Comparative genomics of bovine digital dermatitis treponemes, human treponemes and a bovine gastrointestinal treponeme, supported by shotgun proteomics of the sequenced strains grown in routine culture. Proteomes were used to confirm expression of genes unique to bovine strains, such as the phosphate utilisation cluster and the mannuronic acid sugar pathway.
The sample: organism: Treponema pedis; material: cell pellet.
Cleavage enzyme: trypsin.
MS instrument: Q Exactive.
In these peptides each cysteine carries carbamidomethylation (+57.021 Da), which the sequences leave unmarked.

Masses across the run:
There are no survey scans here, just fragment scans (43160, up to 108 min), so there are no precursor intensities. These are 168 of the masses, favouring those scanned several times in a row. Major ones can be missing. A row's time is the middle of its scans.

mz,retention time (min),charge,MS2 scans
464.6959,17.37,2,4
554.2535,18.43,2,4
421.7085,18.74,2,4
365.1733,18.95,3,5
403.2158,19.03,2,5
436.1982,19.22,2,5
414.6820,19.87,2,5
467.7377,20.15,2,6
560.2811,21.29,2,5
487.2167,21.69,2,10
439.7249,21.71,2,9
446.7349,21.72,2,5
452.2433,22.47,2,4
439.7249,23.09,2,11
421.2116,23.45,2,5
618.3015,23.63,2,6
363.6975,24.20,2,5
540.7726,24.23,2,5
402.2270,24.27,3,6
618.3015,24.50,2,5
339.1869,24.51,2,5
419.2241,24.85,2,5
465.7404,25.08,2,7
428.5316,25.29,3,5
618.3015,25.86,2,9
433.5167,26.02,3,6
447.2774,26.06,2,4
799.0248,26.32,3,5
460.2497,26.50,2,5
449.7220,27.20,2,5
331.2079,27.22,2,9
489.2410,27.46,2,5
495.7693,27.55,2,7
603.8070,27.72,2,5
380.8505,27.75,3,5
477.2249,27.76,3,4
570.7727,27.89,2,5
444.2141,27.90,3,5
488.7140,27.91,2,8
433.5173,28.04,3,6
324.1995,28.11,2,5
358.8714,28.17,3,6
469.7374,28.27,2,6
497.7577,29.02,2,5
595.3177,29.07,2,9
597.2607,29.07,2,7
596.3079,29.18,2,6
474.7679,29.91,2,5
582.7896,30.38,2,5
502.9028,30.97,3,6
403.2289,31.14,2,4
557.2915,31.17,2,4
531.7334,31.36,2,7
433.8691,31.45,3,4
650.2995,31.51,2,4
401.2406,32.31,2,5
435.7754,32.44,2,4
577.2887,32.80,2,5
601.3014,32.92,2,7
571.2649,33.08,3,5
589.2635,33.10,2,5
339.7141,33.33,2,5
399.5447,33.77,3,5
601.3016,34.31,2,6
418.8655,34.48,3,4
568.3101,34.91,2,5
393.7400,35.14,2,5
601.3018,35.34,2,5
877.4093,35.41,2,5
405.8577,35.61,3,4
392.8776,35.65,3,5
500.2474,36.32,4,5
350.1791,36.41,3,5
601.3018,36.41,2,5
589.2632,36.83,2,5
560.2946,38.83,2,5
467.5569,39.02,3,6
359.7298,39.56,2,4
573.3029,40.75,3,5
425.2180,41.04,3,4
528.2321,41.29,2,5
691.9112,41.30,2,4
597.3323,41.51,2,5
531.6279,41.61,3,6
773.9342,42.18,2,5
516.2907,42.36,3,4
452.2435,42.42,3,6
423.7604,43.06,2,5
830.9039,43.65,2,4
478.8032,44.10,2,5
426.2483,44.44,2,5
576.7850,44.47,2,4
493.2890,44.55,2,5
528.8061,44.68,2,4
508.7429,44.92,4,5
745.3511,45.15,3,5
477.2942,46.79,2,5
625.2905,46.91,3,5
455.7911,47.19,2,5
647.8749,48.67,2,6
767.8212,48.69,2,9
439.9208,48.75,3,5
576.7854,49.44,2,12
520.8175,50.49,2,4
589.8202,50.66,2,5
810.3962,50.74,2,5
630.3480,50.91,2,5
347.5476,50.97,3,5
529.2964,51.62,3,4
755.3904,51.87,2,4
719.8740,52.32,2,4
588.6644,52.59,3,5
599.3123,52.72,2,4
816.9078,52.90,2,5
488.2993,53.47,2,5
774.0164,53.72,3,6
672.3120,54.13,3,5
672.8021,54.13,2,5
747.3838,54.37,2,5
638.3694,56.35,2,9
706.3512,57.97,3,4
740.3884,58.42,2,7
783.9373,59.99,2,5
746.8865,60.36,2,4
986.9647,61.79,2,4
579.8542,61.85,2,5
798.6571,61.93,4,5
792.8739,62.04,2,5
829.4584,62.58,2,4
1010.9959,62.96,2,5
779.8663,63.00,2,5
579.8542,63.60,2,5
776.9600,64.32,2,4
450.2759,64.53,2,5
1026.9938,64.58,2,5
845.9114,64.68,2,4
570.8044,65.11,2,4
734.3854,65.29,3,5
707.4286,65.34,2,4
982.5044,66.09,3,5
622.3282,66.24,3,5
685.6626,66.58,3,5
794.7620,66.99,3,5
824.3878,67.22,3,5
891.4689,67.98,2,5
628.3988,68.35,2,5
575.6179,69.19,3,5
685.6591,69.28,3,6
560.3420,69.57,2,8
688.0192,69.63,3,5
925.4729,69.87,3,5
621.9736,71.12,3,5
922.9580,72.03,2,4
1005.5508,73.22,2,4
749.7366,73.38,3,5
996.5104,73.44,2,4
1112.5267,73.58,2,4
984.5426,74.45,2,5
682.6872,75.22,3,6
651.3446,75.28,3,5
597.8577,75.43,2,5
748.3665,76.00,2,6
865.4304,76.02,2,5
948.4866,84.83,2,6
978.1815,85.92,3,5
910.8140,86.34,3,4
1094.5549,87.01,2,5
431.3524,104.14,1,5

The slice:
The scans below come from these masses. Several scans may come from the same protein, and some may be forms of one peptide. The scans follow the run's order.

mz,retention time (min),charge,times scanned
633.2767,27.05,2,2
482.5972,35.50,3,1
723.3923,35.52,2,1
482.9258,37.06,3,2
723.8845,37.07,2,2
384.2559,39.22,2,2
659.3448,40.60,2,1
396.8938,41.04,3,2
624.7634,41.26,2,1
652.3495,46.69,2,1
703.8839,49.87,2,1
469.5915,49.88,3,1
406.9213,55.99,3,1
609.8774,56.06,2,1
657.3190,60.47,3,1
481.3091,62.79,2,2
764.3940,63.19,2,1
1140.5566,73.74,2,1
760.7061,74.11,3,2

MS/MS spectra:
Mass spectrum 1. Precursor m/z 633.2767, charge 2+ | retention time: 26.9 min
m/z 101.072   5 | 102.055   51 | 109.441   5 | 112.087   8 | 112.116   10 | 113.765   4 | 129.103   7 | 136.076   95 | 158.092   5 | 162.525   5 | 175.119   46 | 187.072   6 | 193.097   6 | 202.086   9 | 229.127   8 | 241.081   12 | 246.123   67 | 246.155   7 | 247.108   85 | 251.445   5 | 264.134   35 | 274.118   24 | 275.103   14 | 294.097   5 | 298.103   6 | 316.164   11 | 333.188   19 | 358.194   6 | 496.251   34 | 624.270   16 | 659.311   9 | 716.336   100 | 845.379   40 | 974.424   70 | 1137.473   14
Marked peaks: 175.119 [y1] | 246.155 [y2] | 333.188 [y3] | 496.251 [y4] | 659.311 [y5] | 716.336 [y6] | 845.379 [y7] | 974.424 [y8] | 158.092 [y1-NH3] | 229.127 [y2-NH3] | 316.164 [y3-NH3] | 274.118 [b2-H2O] | 275.103 [b2-NH3] | 101.072 [a1] | 264.134 [a2] | 624.270 [prec-H2O²⁺] | 187.072 [internal-EG] | 102.055 [immonium E] | 112.087 [immonium R-NH3] | 136.076 [immonium Y]
Candidate sequences:
1. QYEEGYYSAR | very high

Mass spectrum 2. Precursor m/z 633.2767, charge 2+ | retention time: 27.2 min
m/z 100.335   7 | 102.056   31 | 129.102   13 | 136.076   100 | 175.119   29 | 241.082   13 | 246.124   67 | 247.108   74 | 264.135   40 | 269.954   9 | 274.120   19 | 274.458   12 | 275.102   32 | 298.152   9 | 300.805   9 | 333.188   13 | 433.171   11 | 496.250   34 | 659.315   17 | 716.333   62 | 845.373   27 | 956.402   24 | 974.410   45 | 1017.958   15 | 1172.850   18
The same precursor as scan 1 and at about the same time. The peaks in common include that scan's y1, y3, y4, y5, y6, y7 and y8.
Marked peaks: 175.119 [y1] | 333.188 [y3] | 496.250 [y4] | 659.315 [y5] | 716.333 [y6] | 845.373 [y7] | 974.410 [y8] | 956.402 [y8-H2O] | 274.120 [b2-H2O] | 275.102 [b2-NH3] | 264.135 [a2] | 102.056 [immonium E] | 136.076 [immonium Y]
Candidate sequences:
1. QYEEGYYSAR | very high

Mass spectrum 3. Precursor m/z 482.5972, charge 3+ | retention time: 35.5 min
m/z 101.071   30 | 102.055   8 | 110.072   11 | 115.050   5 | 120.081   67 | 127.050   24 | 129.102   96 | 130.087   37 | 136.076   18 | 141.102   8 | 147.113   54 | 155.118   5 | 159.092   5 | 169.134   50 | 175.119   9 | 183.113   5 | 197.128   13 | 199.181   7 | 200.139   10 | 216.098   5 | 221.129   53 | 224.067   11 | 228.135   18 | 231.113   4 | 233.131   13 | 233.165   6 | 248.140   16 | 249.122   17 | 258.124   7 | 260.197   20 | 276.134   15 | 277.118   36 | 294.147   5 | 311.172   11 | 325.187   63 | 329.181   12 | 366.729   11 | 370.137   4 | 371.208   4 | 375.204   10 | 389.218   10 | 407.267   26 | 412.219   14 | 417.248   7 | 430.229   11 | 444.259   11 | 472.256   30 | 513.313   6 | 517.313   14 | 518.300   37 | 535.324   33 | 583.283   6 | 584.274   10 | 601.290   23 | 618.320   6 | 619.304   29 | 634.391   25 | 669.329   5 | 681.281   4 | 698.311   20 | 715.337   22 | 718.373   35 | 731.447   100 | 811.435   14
Marked peaks: 147.113 [y1] | 260.197 [y2] | 407.267 [y3] | 535.324 [y4] | 634.391 [y5] | 731.447 [y6] | 200.139 [b2] | 329.181 [b3] | 430.229 [b4] | 601.290 [b6] | 715.337 [b7] | 129.102 [y1-H2O] | 130.087 [y1-NH3] | 517.313 [y4-H2O] | 518.300 [y4-NH3] | 183.113 [b2-NH3] | 311.172 [b3-H2O] | 412.219 [b4-H2O] | 583.283 [b6-H2O] | 584.274 [b6-NH3] | 698.311 [b7-NH3] | 169.134 [internal-PV-CO] | 197.128 [internal-PV] | 216.098 [internal-TN] | 228.135 [internal-VQ] | 248.140 [internal-QF-CO] | 276.134 [internal-QF] | 325.187 [internal-PVQ] | 375.204 [internal-VQF] | 389.218 [internal-QFL] | 472.256 [internal-PVQF] | 101.071 [immonium Q] | 102.055 [immonium E] | 120.081 [immonium F]
Candidate sequences:
1. KAETNGNPVQFLK | very high

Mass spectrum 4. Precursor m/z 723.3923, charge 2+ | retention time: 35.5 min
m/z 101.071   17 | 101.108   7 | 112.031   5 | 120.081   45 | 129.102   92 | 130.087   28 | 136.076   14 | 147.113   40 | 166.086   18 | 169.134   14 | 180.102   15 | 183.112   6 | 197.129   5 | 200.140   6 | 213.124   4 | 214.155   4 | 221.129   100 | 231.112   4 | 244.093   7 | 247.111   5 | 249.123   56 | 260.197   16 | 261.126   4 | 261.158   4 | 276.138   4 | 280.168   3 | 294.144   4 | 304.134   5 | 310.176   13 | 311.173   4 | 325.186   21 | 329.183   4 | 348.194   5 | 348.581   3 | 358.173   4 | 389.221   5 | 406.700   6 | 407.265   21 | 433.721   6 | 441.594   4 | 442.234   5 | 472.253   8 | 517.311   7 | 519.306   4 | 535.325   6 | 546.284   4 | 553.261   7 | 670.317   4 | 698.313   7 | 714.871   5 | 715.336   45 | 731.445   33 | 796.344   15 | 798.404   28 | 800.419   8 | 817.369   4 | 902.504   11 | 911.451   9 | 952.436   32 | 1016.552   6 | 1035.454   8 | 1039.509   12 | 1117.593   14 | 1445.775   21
The same neutral mass as scan 3, in a different charge state and at about the same time. The peaks in common include that scan's b2, b3, b7, y1, y2, y3, y4 and y6.
Marked peaks: 147.113 [y1] | 260.197 [y2] | 407.265 [y3] | 535.325 [y4] | 731.445 [y6] | 902.504 [y8] | 1016.552 [y9] | 1117.593 [y10] | 200.140 [b2] | 329.183 [b3] | 715.336 [b7] | 358.173 [b7²⁺] | 406.700 [b8²⁺] | 911.451 [b9] | 1039.509 [b10] | 129.102 [y1-H2O] | 130.087 [y1-NH3] | 517.311 [y4-H2O] | 183.112 [b2-NH3] | 311.173 [b3-H2O] | 698.313 [b7-NH3] | 101.108 [a1] | 714.871 [prec-NH3²⁺] | 1445.775 [prec] | 325.186 [internal-PVQ] | 389.221 [internal-QFL] | 472.253 [internal-PVQF] | 101.071 [immonium Q] | 120.081 [immonium F]
Candidate sequences:
1. KAETNGNPVQFLK | very high
Further peaks fit a co-eluting peptide: TFVM[Oxidation]GVNENEYK (2+), giving 249.123 [b2] | 310.176 [y2] | 348.194 [b3] | 553.261 [y4] | 796.344 [y6] | 952.436 [y8]

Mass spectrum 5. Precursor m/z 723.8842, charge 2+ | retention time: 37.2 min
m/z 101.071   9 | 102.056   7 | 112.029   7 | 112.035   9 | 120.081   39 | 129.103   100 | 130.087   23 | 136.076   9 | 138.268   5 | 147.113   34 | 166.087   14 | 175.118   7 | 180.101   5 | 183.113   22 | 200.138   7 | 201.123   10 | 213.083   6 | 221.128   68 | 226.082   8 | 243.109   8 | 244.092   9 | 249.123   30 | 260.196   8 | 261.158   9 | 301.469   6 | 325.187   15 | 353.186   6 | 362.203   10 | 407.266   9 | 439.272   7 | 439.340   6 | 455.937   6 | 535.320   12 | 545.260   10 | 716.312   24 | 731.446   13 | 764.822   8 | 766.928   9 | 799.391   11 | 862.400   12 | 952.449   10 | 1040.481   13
Against scan 4, this peptide measures about 0.98 Da heavier. Shared peaks include that scan's b2, y1, y2, y3, y4 and y6. Moved by the same mass: scan 4's b7 to 716.312, b10 to 1040.481.
Marked peaks: 147.113 [y1] | 260.196 [y2] | 407.266 [y3] | 535.320 [y4] | 731.446 [y6] | 200.138 [b2] | 545.260 [b5] | 716.312 [b7] | 1040.481 [b10] | 129.103 [y1-H2O] | 130.087 [y1-NH3] | 183.113 [b2-NH3] | 325.187 [internal-PVQ] | 101.071 [immonium Q] | 102.056 [immonium E] | 120.081 [immonium F]
Candidate sequences:
1. KAETN[Deamidated]GNPVQFLK | high
2. KAETNGN[Deamidated]PVQFLK | very low
Localization is not certain.

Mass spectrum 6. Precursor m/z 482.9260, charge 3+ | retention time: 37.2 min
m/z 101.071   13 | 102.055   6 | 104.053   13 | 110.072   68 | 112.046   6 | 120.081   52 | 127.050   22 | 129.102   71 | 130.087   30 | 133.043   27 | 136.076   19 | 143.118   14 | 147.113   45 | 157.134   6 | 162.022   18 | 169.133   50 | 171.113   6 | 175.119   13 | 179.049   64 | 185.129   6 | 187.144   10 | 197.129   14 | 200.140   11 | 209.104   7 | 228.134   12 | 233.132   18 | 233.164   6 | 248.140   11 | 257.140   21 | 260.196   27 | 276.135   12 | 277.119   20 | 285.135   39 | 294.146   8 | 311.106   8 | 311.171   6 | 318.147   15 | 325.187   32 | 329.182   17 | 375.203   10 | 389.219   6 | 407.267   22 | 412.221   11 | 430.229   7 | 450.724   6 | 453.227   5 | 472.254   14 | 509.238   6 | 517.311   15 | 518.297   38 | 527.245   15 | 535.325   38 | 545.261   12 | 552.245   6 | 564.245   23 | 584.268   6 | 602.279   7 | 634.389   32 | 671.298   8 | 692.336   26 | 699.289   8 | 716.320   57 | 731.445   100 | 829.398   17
Same neutral mass as scan 5, at another charge and at about the same time. Recurring here: that scan's b2, b5, b7, y1, y2, y3, y4 and y6.
Marked peaks: 147.113 [y1] | 260.196 [y2] | 407.267 [y3] | 535.325 [y4] | 634.389 [y5] | 731.445 [y6] | 200.140 [b2] | 329.182 [b3] | 430.229 [b4] | 545.261 [b5] | 602.279 [b6] | 716.320 [b7] | 129.102 [y1-H2O] | 130.087 [y1-NH3] | 517.311 [y4-H2O] | 518.297 [y4-NH3] | 311.171 [b3-H2O] | 412.221 [b4-H2O] | 527.245 [b5-H2O] | 584.268 [b6-H2O] | 699.289 [b7-NH3] | 169.133 [internal-PV-CO] | 197.129 [internal-PV] | 228.134 [internal-VQ] | 248.140 [internal-QF-CO] | 276.135 [internal-QF] | 325.187 [internal-PVQ] | 375.203 [internal-VQF] | 389.219 [internal-QFL] | 472.254 [internal-PVQF] | 101.071 [immonium Q] | 102.055 [immonium E] | 120.081 [immonium F]
Candidate sequences:
1. KAETN[Deamidated]GNPVQFLK | very high

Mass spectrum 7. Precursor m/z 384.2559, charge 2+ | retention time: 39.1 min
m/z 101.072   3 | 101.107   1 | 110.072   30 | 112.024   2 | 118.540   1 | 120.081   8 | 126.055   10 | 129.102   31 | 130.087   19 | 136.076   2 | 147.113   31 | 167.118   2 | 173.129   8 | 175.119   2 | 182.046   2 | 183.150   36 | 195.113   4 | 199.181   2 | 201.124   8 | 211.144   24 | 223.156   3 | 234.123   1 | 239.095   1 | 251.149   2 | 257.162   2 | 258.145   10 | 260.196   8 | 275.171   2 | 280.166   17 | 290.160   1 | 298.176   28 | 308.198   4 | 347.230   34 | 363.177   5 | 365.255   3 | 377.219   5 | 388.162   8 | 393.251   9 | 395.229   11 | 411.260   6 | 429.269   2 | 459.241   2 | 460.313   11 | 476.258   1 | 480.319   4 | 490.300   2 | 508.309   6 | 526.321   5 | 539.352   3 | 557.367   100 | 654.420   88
Marked peaks: 147.113 [y1] | 260.196 [y2] | 347.230 [y3] | 460.313 [y4] | 557.367 [y5] | 654.420 [y6] | 211.144 [b2] | 308.198 [b3] | 508.309 [b5] | 129.102 [y1-H2O] | 130.087 [y1-NH3] | 539.352 [y5-H2O] | 490.300 [b5-H2O] | 183.150 [a2] | 480.319 [a5] | 167.118 [internal-PP-CO] | 173.129 [internal-LS-CO] | 195.113 [internal-PP] | 201.124 [internal-LS] | 280.166 [internal-PLS-H2O] | 298.176 [internal-PLS] | 395.229 [internal-PPLS] | 411.260 [internal-PLSL] | 101.107 [immonium K]
Candidate sequences:
1. IPPLSLK | very high

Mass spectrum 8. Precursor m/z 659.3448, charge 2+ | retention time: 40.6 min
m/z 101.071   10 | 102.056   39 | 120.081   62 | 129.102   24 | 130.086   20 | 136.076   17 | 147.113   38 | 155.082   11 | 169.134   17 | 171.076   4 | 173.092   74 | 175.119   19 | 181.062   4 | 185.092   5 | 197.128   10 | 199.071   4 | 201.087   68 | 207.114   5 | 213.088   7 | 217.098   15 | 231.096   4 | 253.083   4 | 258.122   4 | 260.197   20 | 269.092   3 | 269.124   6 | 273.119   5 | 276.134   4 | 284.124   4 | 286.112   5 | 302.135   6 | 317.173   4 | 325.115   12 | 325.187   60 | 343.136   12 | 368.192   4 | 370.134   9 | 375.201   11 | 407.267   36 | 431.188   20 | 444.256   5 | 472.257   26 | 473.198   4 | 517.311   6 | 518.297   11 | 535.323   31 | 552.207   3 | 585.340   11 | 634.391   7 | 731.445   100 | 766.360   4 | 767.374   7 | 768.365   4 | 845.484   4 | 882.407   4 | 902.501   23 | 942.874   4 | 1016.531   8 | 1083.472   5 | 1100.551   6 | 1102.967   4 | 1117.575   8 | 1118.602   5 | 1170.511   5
Against scan 3, this peptide measures about 128.09 Da lighter. Recurring here: scan 3's y1, y2, y3, y4, y5 and y6. Moved by the same mass: that scan's b3 to 201.087 (b2 here), b4 to 302.135 (b3 here), b6 to 473.198 (b5 here).
Marked peaks: 147.113 [y1] | 260.197 [y2] | 407.267 [y3] | 535.323 [y4] | 634.391 [y5] | 731.445 [y6] | 845.484 [y7] | 902.501 [y8] | 201.087 [b2] | 302.135 [b3] | 473.198 [b5] | 129.102 [y1-H2O] | 130.086 [y1-NH3] | 517.311 [y4-H2O] | 518.297 [y4-NH3] | 284.124 [b3-H2O] | 173.092 [a2] | 169.134 [internal-PV-CO] | 197.128 [internal-PV] | 213.088 [internal-ET-H2O] | 231.096 [internal-ET] | 269.124 [internal-GNP] | 273.119 [internal-TNG] | 276.134 [internal-QF] | 286.112 [internal-NGN] | 325.187 [internal-PVQ] | 368.192 [internal-GNPV] | 375.201 [internal-VQF] | 472.257 [internal-PVQF] | 585.340 [internal-PVQFL] | 101.071 [immonium Q] | 102.056 [immonium E] | 120.081 [immonium F]
Candidate sequences:
1. AETNGNPVQFLK | very high

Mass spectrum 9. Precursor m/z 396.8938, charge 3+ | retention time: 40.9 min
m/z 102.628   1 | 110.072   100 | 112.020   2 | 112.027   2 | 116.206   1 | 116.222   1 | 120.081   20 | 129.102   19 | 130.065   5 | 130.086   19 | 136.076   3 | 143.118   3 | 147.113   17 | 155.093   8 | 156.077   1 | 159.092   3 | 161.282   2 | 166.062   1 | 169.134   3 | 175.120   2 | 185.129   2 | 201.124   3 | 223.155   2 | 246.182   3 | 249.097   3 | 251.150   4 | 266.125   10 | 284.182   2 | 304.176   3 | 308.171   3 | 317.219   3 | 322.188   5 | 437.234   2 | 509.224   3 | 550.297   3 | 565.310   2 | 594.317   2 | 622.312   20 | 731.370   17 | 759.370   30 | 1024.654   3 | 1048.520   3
Marked peaks: 147.113 [y1] | 246.182 [y2] | 317.219 [y3] | 284.182 [y5²⁺] | 266.125 [b2] | 509.224 [b4] | 622.312 [b5] | 759.370 [b6] | 129.102 [y1-H2O] | 130.086 [y1-NH3] | 249.097 [b2-NH3] | 594.317 [a5] | 731.370 [a6] | 185.129 [internal-LA] | 223.155 [internal-LH-CO] | 251.150 [internal-LH] | 308.171 [internal-GLH] | 322.188 [internal-HLA] | 110.072 [immonium H] | 159.092 [immonium W]
Candidate sequences:
1. HQWGLHLAVK | very high

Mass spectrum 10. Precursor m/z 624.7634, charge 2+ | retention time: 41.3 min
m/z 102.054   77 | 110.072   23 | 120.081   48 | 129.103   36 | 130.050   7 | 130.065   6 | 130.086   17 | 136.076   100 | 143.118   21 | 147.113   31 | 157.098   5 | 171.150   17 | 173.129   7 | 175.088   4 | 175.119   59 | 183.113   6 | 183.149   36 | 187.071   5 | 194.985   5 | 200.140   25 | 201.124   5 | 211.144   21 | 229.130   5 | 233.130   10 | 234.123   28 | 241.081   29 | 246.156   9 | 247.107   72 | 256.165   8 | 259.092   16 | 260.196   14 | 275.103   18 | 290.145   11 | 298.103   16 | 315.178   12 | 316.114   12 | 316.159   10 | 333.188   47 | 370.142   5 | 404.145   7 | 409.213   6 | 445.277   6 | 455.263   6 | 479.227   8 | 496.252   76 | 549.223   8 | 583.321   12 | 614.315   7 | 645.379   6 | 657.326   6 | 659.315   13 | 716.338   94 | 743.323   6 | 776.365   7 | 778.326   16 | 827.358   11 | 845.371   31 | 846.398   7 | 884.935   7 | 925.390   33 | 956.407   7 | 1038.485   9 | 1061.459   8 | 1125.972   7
Compared with scan 1, this peptide measures about 17.03 Da lighter. Shared peaks include scan 1's y1, y2, y3, y4, y5, y6 and y7.
Marked peaks: 175.119 [y1] | 246.156 [y2] | 333.188 [y3] | 496.252 [y4] | 659.315 [y5] | 716.338 [y6] | 845.371 [y7] | 275.103 [b2] | 404.145 [b3] | 229.130 [y2-NH3] | 315.178 [y3-H2O] | 316.159 [y3-NH3] | 479.227 [y4-NH3] | 956.407 [y8-H2O] | 247.107 [a2] | 187.071 [internal-EG] | 241.081 [internal-EE-H2O] | 259.092 [internal-EE] | 298.103 [internal-EEG-H2O] | 316.114 [internal-EEG] | 102.054 [immonium E] | 136.076 [immonium Y]
Candidate sequences:
1. [Gln->pyro-Glu]-QYEEGYYSAR | very high

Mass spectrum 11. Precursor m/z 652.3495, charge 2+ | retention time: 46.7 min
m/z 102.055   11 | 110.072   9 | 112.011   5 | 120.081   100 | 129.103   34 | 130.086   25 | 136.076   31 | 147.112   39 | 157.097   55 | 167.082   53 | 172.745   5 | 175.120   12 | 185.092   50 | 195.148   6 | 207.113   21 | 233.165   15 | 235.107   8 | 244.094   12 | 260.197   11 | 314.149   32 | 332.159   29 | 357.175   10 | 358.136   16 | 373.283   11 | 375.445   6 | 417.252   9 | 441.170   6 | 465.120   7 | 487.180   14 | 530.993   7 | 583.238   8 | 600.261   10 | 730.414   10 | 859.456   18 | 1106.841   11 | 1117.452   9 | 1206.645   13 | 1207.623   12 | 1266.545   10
Marked peaks: 147.112 [y1] | 260.197 [y2] | 373.283 [y3] | 730.414 [y6] | 859.456 [y7] | 1206.645 [y10] | 185.092 [b2] | 332.159 [b3] | 129.103 [y1-H2O] | 130.086 [y1-NH3] | 167.082 [b2-H2O] | 314.149 [b3-H2O] | 157.097 [a2] | 207.113 [internal-SF-CO] | 235.107 [internal-SF] | 244.094 [internal-EN] | 358.136 [internal-ENN] | 487.180 [internal-ENNE] | 102.055 [immonium E] | 120.081 [immonium F]
Candidate sequences:
1. PSFIENNELLK | very high

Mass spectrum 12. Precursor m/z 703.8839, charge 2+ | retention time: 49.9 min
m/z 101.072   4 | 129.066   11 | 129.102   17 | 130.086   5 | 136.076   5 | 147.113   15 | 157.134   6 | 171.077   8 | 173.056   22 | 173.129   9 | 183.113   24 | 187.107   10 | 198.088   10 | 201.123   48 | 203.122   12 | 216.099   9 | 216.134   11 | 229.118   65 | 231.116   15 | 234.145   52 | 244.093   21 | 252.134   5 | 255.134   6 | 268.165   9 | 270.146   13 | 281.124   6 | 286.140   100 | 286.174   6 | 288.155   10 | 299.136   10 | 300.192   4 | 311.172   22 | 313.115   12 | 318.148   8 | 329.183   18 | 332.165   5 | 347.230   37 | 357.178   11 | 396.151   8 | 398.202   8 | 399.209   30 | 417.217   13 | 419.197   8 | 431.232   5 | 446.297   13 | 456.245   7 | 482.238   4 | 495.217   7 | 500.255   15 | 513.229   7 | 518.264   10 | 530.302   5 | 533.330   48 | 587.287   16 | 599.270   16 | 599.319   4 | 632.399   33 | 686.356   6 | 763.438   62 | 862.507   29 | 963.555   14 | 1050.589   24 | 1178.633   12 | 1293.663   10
Marked peaks: 147.113 [y1] | 234.145 [y2] | 347.230 [y3] | 446.297 [y4] | 533.330 [y5] | 632.399 [y6] | 763.438 [y7] | 862.507 [y8] | 963.555 [y9] | 1050.589 [y10] | 1293.663 [y13] | 229.118 [b2] | 286.140 [b3] | 357.178 [b4] | 129.102 [y1-H2O] | 130.086 [y1-NH3] | 216.134 [y2-H2O] | 201.123 [a2] | 329.183 [a4] | 101.072 [internal-GA-CO] | 129.066 [internal-GA] | 173.056 [internal-DG] | 187.107 [internal-VS] | 198.088 [internal-GAS-H2O] | 203.122 [internal-VM-CO] | 216.099 [internal-GAS] | 231.116 [internal-VM] | 244.093 [internal-DGA] | 268.165 [internal-VSV-H2O] | 270.146 [internal-STV-H2O] | 286.174 [internal-VSV] | 288.155 [internal-STV] | 300.192 [internal-SVI] | 318.148 [internal-MVS] | 332.165 [internal-TVM] | 417.217 [internal-VMVS] | 419.197 [internal-STVM] | 431.232 [internal-TVMV]
Candidate sequences:
1. LDGASTVMVSVISK | very high

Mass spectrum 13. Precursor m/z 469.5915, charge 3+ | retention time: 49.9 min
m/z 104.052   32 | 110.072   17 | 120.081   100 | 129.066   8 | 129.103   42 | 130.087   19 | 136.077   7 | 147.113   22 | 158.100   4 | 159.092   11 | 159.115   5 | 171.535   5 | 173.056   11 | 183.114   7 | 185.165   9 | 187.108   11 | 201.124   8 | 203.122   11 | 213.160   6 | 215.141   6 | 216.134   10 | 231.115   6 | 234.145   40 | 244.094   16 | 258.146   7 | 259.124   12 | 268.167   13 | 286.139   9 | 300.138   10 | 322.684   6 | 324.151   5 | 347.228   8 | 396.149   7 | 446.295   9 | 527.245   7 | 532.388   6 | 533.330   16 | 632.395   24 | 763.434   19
The same neutral mass as scan 12, in a different charge state and at about the same time. Recurring here: scan 12's b3, y1, y2, y3, y4, y5, y6 and y7.
Marked peaks: 147.113 [y1] | 234.145 [y2] | 347.228 [y3] | 446.295 [y4] | 533.330 [y5] | 632.395 [y6] | 763.434 [y7] | 286.139 [b3] | 129.103 [y1-H2O] | 130.087 [y1-NH3] | 216.134 [y2-H2O] | 215.141 [y4-NH3²⁺] | 527.245 [b6-H2O] | 201.124 [a2] | 258.146 [a3] | 129.066 [internal-GA] | 173.056 [internal-DG] | 185.165 [internal-VI-CO] | 187.108 [internal-VS] | 203.122 [internal-VM-CO] | 213.160 [internal-VI] | 231.115 [internal-VM] | 244.094 [internal-DGA] | 104.052 [immonium M]
Candidate sequences:
1. LDGASTVMVSVISK | very high

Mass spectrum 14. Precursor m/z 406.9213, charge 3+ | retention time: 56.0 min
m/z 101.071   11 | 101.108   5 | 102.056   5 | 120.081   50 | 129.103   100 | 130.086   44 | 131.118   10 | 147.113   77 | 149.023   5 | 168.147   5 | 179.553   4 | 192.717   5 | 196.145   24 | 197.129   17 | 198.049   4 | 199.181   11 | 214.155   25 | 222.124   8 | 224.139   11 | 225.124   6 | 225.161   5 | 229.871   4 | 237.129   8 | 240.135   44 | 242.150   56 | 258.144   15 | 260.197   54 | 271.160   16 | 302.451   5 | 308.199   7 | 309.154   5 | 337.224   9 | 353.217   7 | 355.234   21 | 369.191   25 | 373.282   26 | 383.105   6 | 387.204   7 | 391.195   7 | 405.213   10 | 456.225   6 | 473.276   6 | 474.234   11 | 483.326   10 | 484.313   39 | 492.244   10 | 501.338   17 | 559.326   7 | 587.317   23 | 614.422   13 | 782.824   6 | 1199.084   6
Marked peaks: 147.113 [y1] | 260.197 [y2] | 373.282 [y3] | 501.338 [y4] | 614.422 [y5] | 258.144 [b2] | 405.213 [b3] | 492.244 [b4] | 129.103 [y1-H2O] | 130.086 [y1-NH3] | 483.326 [y4-H2O] | 484.313 [y4-NH3] | 240.135 [b2-H2O] | 387.204 [b3-H2O] | 474.234 [b4-H2O] | 587.317 [b5-H2O] | 102.056 [a1] | 214.155 [internal-LQ-CO] | 242.150 [internal-LQ] | 355.234 [internal-ILQ] | 101.071 [immonium Q] | 101.108 [immonium K] | 120.081 [immonium F]
Candidate sequences:
1. EKFSILQILK | very high

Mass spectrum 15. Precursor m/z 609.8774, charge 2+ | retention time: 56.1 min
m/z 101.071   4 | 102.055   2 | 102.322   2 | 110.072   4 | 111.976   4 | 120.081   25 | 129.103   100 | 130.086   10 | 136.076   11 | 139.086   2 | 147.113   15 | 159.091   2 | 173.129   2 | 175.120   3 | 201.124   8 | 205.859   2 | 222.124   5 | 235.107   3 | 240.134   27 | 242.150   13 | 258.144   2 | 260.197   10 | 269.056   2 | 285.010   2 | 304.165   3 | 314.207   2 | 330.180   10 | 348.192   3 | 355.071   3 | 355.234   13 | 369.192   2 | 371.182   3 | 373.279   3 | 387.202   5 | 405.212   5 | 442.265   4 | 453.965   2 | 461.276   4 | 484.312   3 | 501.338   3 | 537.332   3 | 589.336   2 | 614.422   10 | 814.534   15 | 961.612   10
Same neutral mass as scan 14, in a different charge state and at about the same time. Recurring here: that scan's b2, b3, y1, y2, y3, y4 and y5.
Marked peaks: 147.113 [y1] | 260.197 [y2] | 373.279 [y3] | 501.338 [y4] | 614.422 [y5] | 814.534 [y7] | 961.612 [y8] | 258.144 [b2] | 405.212 [b3] | 129.103 [y1-H2O] | 130.086 [y1-NH3] | 484.312 [y4-NH3] | 240.134 [b2-H2O] | 387.202 [b3-H2O] | 102.055 [a1] | 314.207 [internal-SIL] | 330.180 [internal-FSI-H2O] | 348.192 [internal-FSI] | 355.234 [internal-ILQ] | 442.265 [internal-SILQ] | 461.276 [internal-FSIL] | 101.071 [immonium Q] | 120.081 [immonium F]
Candidate sequences:
1. EKFSILQILK | very high

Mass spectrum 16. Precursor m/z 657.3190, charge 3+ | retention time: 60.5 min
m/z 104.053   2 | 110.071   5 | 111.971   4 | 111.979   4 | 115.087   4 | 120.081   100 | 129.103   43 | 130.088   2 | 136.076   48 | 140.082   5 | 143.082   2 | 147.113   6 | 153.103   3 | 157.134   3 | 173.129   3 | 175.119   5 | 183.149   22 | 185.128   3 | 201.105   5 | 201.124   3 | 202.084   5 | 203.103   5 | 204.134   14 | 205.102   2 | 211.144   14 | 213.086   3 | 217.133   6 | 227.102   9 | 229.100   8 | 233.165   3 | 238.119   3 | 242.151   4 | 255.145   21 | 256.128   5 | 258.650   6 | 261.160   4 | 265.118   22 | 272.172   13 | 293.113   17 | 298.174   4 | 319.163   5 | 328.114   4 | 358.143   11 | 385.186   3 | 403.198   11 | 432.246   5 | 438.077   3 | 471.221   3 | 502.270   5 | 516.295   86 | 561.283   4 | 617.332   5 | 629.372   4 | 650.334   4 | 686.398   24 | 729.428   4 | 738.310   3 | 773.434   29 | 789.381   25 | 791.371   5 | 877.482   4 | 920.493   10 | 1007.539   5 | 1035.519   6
Marked peaks: nothing assigned
Candidate sequences: not identified

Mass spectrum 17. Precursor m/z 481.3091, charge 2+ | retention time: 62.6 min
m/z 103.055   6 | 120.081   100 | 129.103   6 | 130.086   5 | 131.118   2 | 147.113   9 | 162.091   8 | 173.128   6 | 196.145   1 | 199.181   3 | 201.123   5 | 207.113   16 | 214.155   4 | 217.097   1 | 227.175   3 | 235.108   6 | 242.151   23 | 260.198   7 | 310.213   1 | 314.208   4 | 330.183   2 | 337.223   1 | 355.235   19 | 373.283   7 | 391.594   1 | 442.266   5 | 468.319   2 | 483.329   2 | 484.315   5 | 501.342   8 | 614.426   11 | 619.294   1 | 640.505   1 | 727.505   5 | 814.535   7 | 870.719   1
Against scan 15, this peptide measures about 257.14 Da lighter. Shared peaks include that scan's y1, y2, y3, y4, y5 and y7.
Marked peaks: 147.113 [y1] | 260.198 [y2] | 373.283 [y3] | 501.342 [y4] | 614.426 [y5] | 727.505 [y6] | 814.535 [y7] | 235.108 [b2] | 129.103 [y1-H2O] | 130.086 [y1-NH3] | 483.329 [y4-H2O] | 484.315 [y4-NH3] | 217.097 [b2-H2O] | 330.183 [b3-H2O] | 207.113 [a2] | 173.128 [internal-SI-CO] | 199.181 [internal-IL-CO] | 201.123 [internal-SI] | 214.155 [internal-LQ-CO] | 227.175 [internal-IL] | 242.151 [internal-LQ] | 314.208 [internal-SIL] | 355.235 [internal-ILQ] | 442.266 [internal-SILQ] | 468.319 [internal-ILQI] | 120.081 [immonium F]
Candidate sequences:
1. FSILQILK | very high

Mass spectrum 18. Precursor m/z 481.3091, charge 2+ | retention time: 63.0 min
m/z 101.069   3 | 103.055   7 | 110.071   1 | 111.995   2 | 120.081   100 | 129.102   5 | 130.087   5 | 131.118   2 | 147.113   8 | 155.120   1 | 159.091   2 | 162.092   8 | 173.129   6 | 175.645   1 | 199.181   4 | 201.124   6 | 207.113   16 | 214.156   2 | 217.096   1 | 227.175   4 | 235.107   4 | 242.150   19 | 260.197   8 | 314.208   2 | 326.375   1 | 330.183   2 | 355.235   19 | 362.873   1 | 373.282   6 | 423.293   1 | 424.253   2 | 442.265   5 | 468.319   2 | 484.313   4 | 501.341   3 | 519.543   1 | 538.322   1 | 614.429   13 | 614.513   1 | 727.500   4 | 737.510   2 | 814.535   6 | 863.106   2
Same precursor as scan 17 and at about the same time. Recurring here: scan 17's b2, y1, y2, y3, y4, y5, y6 and y7.
Marked peaks: 147.113 [y1] | 260.197 [y2] | 373.282 [y3] | 501.341 [y4] | 614.429 [y5] | 727.500 [y6] | 814.535 [y7] | 235.107 [b2] | 129.102 [y1-H2O] | 130.087 [y1-NH3] | 484.313 [y4-NH3] | 217.096 [b2-H2O] | 330.183 [b3-H2O] | 207.113 [a2] | 173.129 [internal-SI-CO] | 199.181 [internal-IL-CO] | 201.124 [internal-SI] | 214.156 [internal-LQ-CO] | 227.175 [internal-IL] | 242.150 [internal-LQ] | 314.208 [internal-SIL] | 355.235 [internal-ILQ] | 442.265 [internal-SILQ] | 468.319 [internal-ILQI] | 120.081 [immonium F]
Candidate sequences:
1. FSILQILK | very high

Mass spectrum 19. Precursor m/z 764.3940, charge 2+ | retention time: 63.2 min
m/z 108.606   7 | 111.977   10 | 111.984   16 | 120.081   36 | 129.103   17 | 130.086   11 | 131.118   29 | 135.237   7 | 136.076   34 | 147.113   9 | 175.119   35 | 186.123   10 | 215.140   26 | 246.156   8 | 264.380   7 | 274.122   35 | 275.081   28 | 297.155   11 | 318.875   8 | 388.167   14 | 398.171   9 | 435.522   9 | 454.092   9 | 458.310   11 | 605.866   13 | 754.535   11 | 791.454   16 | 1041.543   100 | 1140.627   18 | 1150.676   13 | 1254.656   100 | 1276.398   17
Marked peaks: 175.119 [y1] | 246.156 [y2] | 458.310 [y4] | 791.454 [y6] | 1041.543 [y8] | 1140.627 [y9] | 1254.656 [y10] | 274.122 [b2] | 388.167 [b3] | 275.081 [internal-CN] | 398.171 [internal-SYF] | 120.081 [immonium F] | 136.076 [immonium Y]
Candidate sequences:
1. ICNVSYFWVIAR | very high

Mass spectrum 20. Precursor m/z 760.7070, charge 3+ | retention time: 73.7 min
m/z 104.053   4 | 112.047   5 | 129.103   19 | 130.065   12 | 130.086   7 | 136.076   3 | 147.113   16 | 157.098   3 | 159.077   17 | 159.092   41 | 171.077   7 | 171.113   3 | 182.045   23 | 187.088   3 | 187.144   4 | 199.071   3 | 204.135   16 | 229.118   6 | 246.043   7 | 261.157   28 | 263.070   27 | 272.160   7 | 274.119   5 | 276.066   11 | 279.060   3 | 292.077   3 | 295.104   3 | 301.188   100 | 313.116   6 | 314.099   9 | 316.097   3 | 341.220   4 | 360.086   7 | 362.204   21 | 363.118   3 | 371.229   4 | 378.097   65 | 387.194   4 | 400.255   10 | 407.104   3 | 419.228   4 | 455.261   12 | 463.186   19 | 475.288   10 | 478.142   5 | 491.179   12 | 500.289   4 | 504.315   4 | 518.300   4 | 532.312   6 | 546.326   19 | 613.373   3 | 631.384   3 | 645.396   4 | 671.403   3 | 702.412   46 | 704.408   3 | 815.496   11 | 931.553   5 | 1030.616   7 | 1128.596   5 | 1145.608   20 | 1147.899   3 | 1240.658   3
Marked peaks: 147.113 [y1] | 261.157 [y2] | 362.204 [y3] | 475.288 [y4] | 546.326 [y5] | 645.396 [y6] | 702.412 [y7] | 815.496 [y8] | 1145.608 [y12] | 159.077 [b2] | 272.160 [b3] | 387.194 [b4] | 129.103 [y1-H2O] | 130.086 [y1-NH3] | 1128.596 [y12-NH3] | 341.220 [internal-IGVA] | 363.118 [internal-CMA] | 371.229 [internal-TIGV] | 407.104 [internal-DCM] | 478.142 [internal-DCMA] | 104.053 [immonium M] | 159.092 [immonium W]
Candidate sequences:
1. SAIDCMASWIGDGTIGVALTNK | very high
Further peaks fit a co-eluting peptide: DM[Oxidation]DIVFLSALVPGK (2+), giving 204.135 [y2] | 263.070 [b2] | 301.188 [y3] | 378.097 [b3] | 400.255 [y4] | 491.179 [b4]

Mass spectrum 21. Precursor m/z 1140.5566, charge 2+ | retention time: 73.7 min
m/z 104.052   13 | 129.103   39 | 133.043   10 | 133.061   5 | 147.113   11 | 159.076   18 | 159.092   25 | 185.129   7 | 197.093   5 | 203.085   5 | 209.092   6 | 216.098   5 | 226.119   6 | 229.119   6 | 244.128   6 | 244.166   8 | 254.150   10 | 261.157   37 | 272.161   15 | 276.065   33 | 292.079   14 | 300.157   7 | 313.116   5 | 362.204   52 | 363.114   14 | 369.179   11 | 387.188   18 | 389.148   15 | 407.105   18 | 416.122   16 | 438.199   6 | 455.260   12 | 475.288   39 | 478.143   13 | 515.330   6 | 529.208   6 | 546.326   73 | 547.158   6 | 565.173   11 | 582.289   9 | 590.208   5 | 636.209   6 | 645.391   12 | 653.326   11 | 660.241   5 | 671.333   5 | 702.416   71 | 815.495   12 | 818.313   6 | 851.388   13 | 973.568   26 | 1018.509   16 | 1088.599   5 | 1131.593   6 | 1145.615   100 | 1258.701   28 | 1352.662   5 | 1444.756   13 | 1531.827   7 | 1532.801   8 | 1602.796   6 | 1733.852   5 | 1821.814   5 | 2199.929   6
The same neutral mass as scan 20, at another charge and at about the same time. Recurring here: scan 20's y2, y3, y4, y5, y6, y7, y8 and y12.
Marked peaks: 147.113 [y1] | 261.157 [y2] | 362.204 [y3] | 475.288 [y4] | 546.326 [y5] | 645.391 [y6] | 702.416 [y7] | 815.495 [y8] | 973.568 [y10] | 1088.599 [y11] | 1145.615 [y12] | 1258.701 [y13] | 1531.827 [y15] | 159.076 [b2] | 272.161 [b3] | 387.188 [b4] | 129.103 [y1-H2O] | 244.128 [y2-NH3] | 254.150 [b3-H2O] | 369.179 [b4-H2O] | 529.208 [b5-H2O] | 818.313 [b8-H2O] | 244.166 [a3] | 185.129 [internal-AI] | 203.085 [internal-MA] | 216.098 [internal-TN] | 229.119 [internal-ID] | 276.065 [internal-DC] | 292.079 [internal-CM] | 300.157 [internal-AID] | 363.114 [internal-CMA] | 389.148 [internal-IDC] | 407.105 [internal-DCM] | 478.143 [internal-DCMA] | 104.052 [immonium M] | 133.043 [immonium C(cam)] | 159.092 [immonium W]
Candidate sequences:
1. SAIDCMASWIGDGTIGVALTNK | very high

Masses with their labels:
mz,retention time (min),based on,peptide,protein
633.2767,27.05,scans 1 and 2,QYEEGYYSAR,Nucleoside transporter/FeoB GTPase Gate domain-containing protein (S6A2C5)
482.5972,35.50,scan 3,KAETNGNPVQFLK,Nucleoside transporter/FeoB GTPase Gate domain-containing protein (S6A2C5)
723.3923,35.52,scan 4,KAETNGNPVQFLK,Nucleoside transporter/FeoB GTPase Gate domain-containing protein (S6A2C5)
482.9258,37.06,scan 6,KAETN[Deamidated]GNPVQFLK,Nucleoside transporter/FeoB GTPase Gate domain-containing protein (S6A2C5)
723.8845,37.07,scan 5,KAETN[Deamidated]GNPVQFLK (site uncertain),Nucleoside transporter/FeoB GTPase Gate domain-containing protein (S6A2C5)
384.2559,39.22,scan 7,IPPLSLK,Nucleoside transporter/FeoB GTPase Gate domain-containing protein (S6A2C5)
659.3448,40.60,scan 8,AETNGNPVQFLK,Nucleoside transporter/FeoB GTPase Gate domain-containing protein (S6A2C5)
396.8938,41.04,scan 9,HQWGLHLAVK,Nucleoside transporter/FeoB GTPase Gate domain-containing protein (S6A2C5)
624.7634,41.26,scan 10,[Gln->pyro-Glu]-QYEEGYYSAR,Nucleoside transporter/FeoB GTPase Gate domain-containing protein (S6A2C5)
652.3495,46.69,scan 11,PSFIENNELLK,Nucleoside transporter/FeoB GTPase Gate domain-containing protein (S6A2C5)
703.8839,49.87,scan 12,LDGASTVMVSVISK,Nucleoside transporter/FeoB GTPase Gate domain-containing protein (S6A2C5)
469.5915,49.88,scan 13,LDGASTVMVSVISK,Nucleoside transporter/FeoB GTPase Gate domain-containing protein (S6A2C5)
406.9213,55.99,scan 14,EKFSILQILK,Nucleoside transporter/FeoB GTPase Gate domain-containing protein (S6A2C5)
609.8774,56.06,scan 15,EKFSILQILK,Nucleoside transporter/FeoB GTPase Gate domain-containing protein (S6A2C5)
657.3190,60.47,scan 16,no label,-
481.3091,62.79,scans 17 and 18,FSILQILK,Nucleoside transporter/FeoB GTPase Gate domain-containing protein (S6A2C5)
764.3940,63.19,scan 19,ICNVSYFWVIAR,Nucleoside transporter/FeoB GTPase Gate domain-containing protein (S6A2C5)
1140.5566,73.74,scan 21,SAIDCMASWIGDGTIGVALTNK,Nucleoside transporter/FeoB GTPase Gate domain-containing protein (S6A2C5)
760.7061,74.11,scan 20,SAIDCMASWIGDGTIGVALTNK,Nucleoside transporter/FeoB GTPase Gate domain-containing protein (S6A2C5)

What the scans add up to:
- Scans 1, 2, 3, 4, 5, 6, 7, 8, 9, 10, 11, 12, 13, 14, 15, 17, 18, 19, 20 and 21: 11 peptides of Nucleoside transporter/FeoB GTPase Gate domain-containing protein (TPE_2781, S6A2C5, Treponema pedis). These scans cover residues 7-16, 34-47, 82-92, 94-105, 182-213, 264-270 and 293-315 of its 454 residues.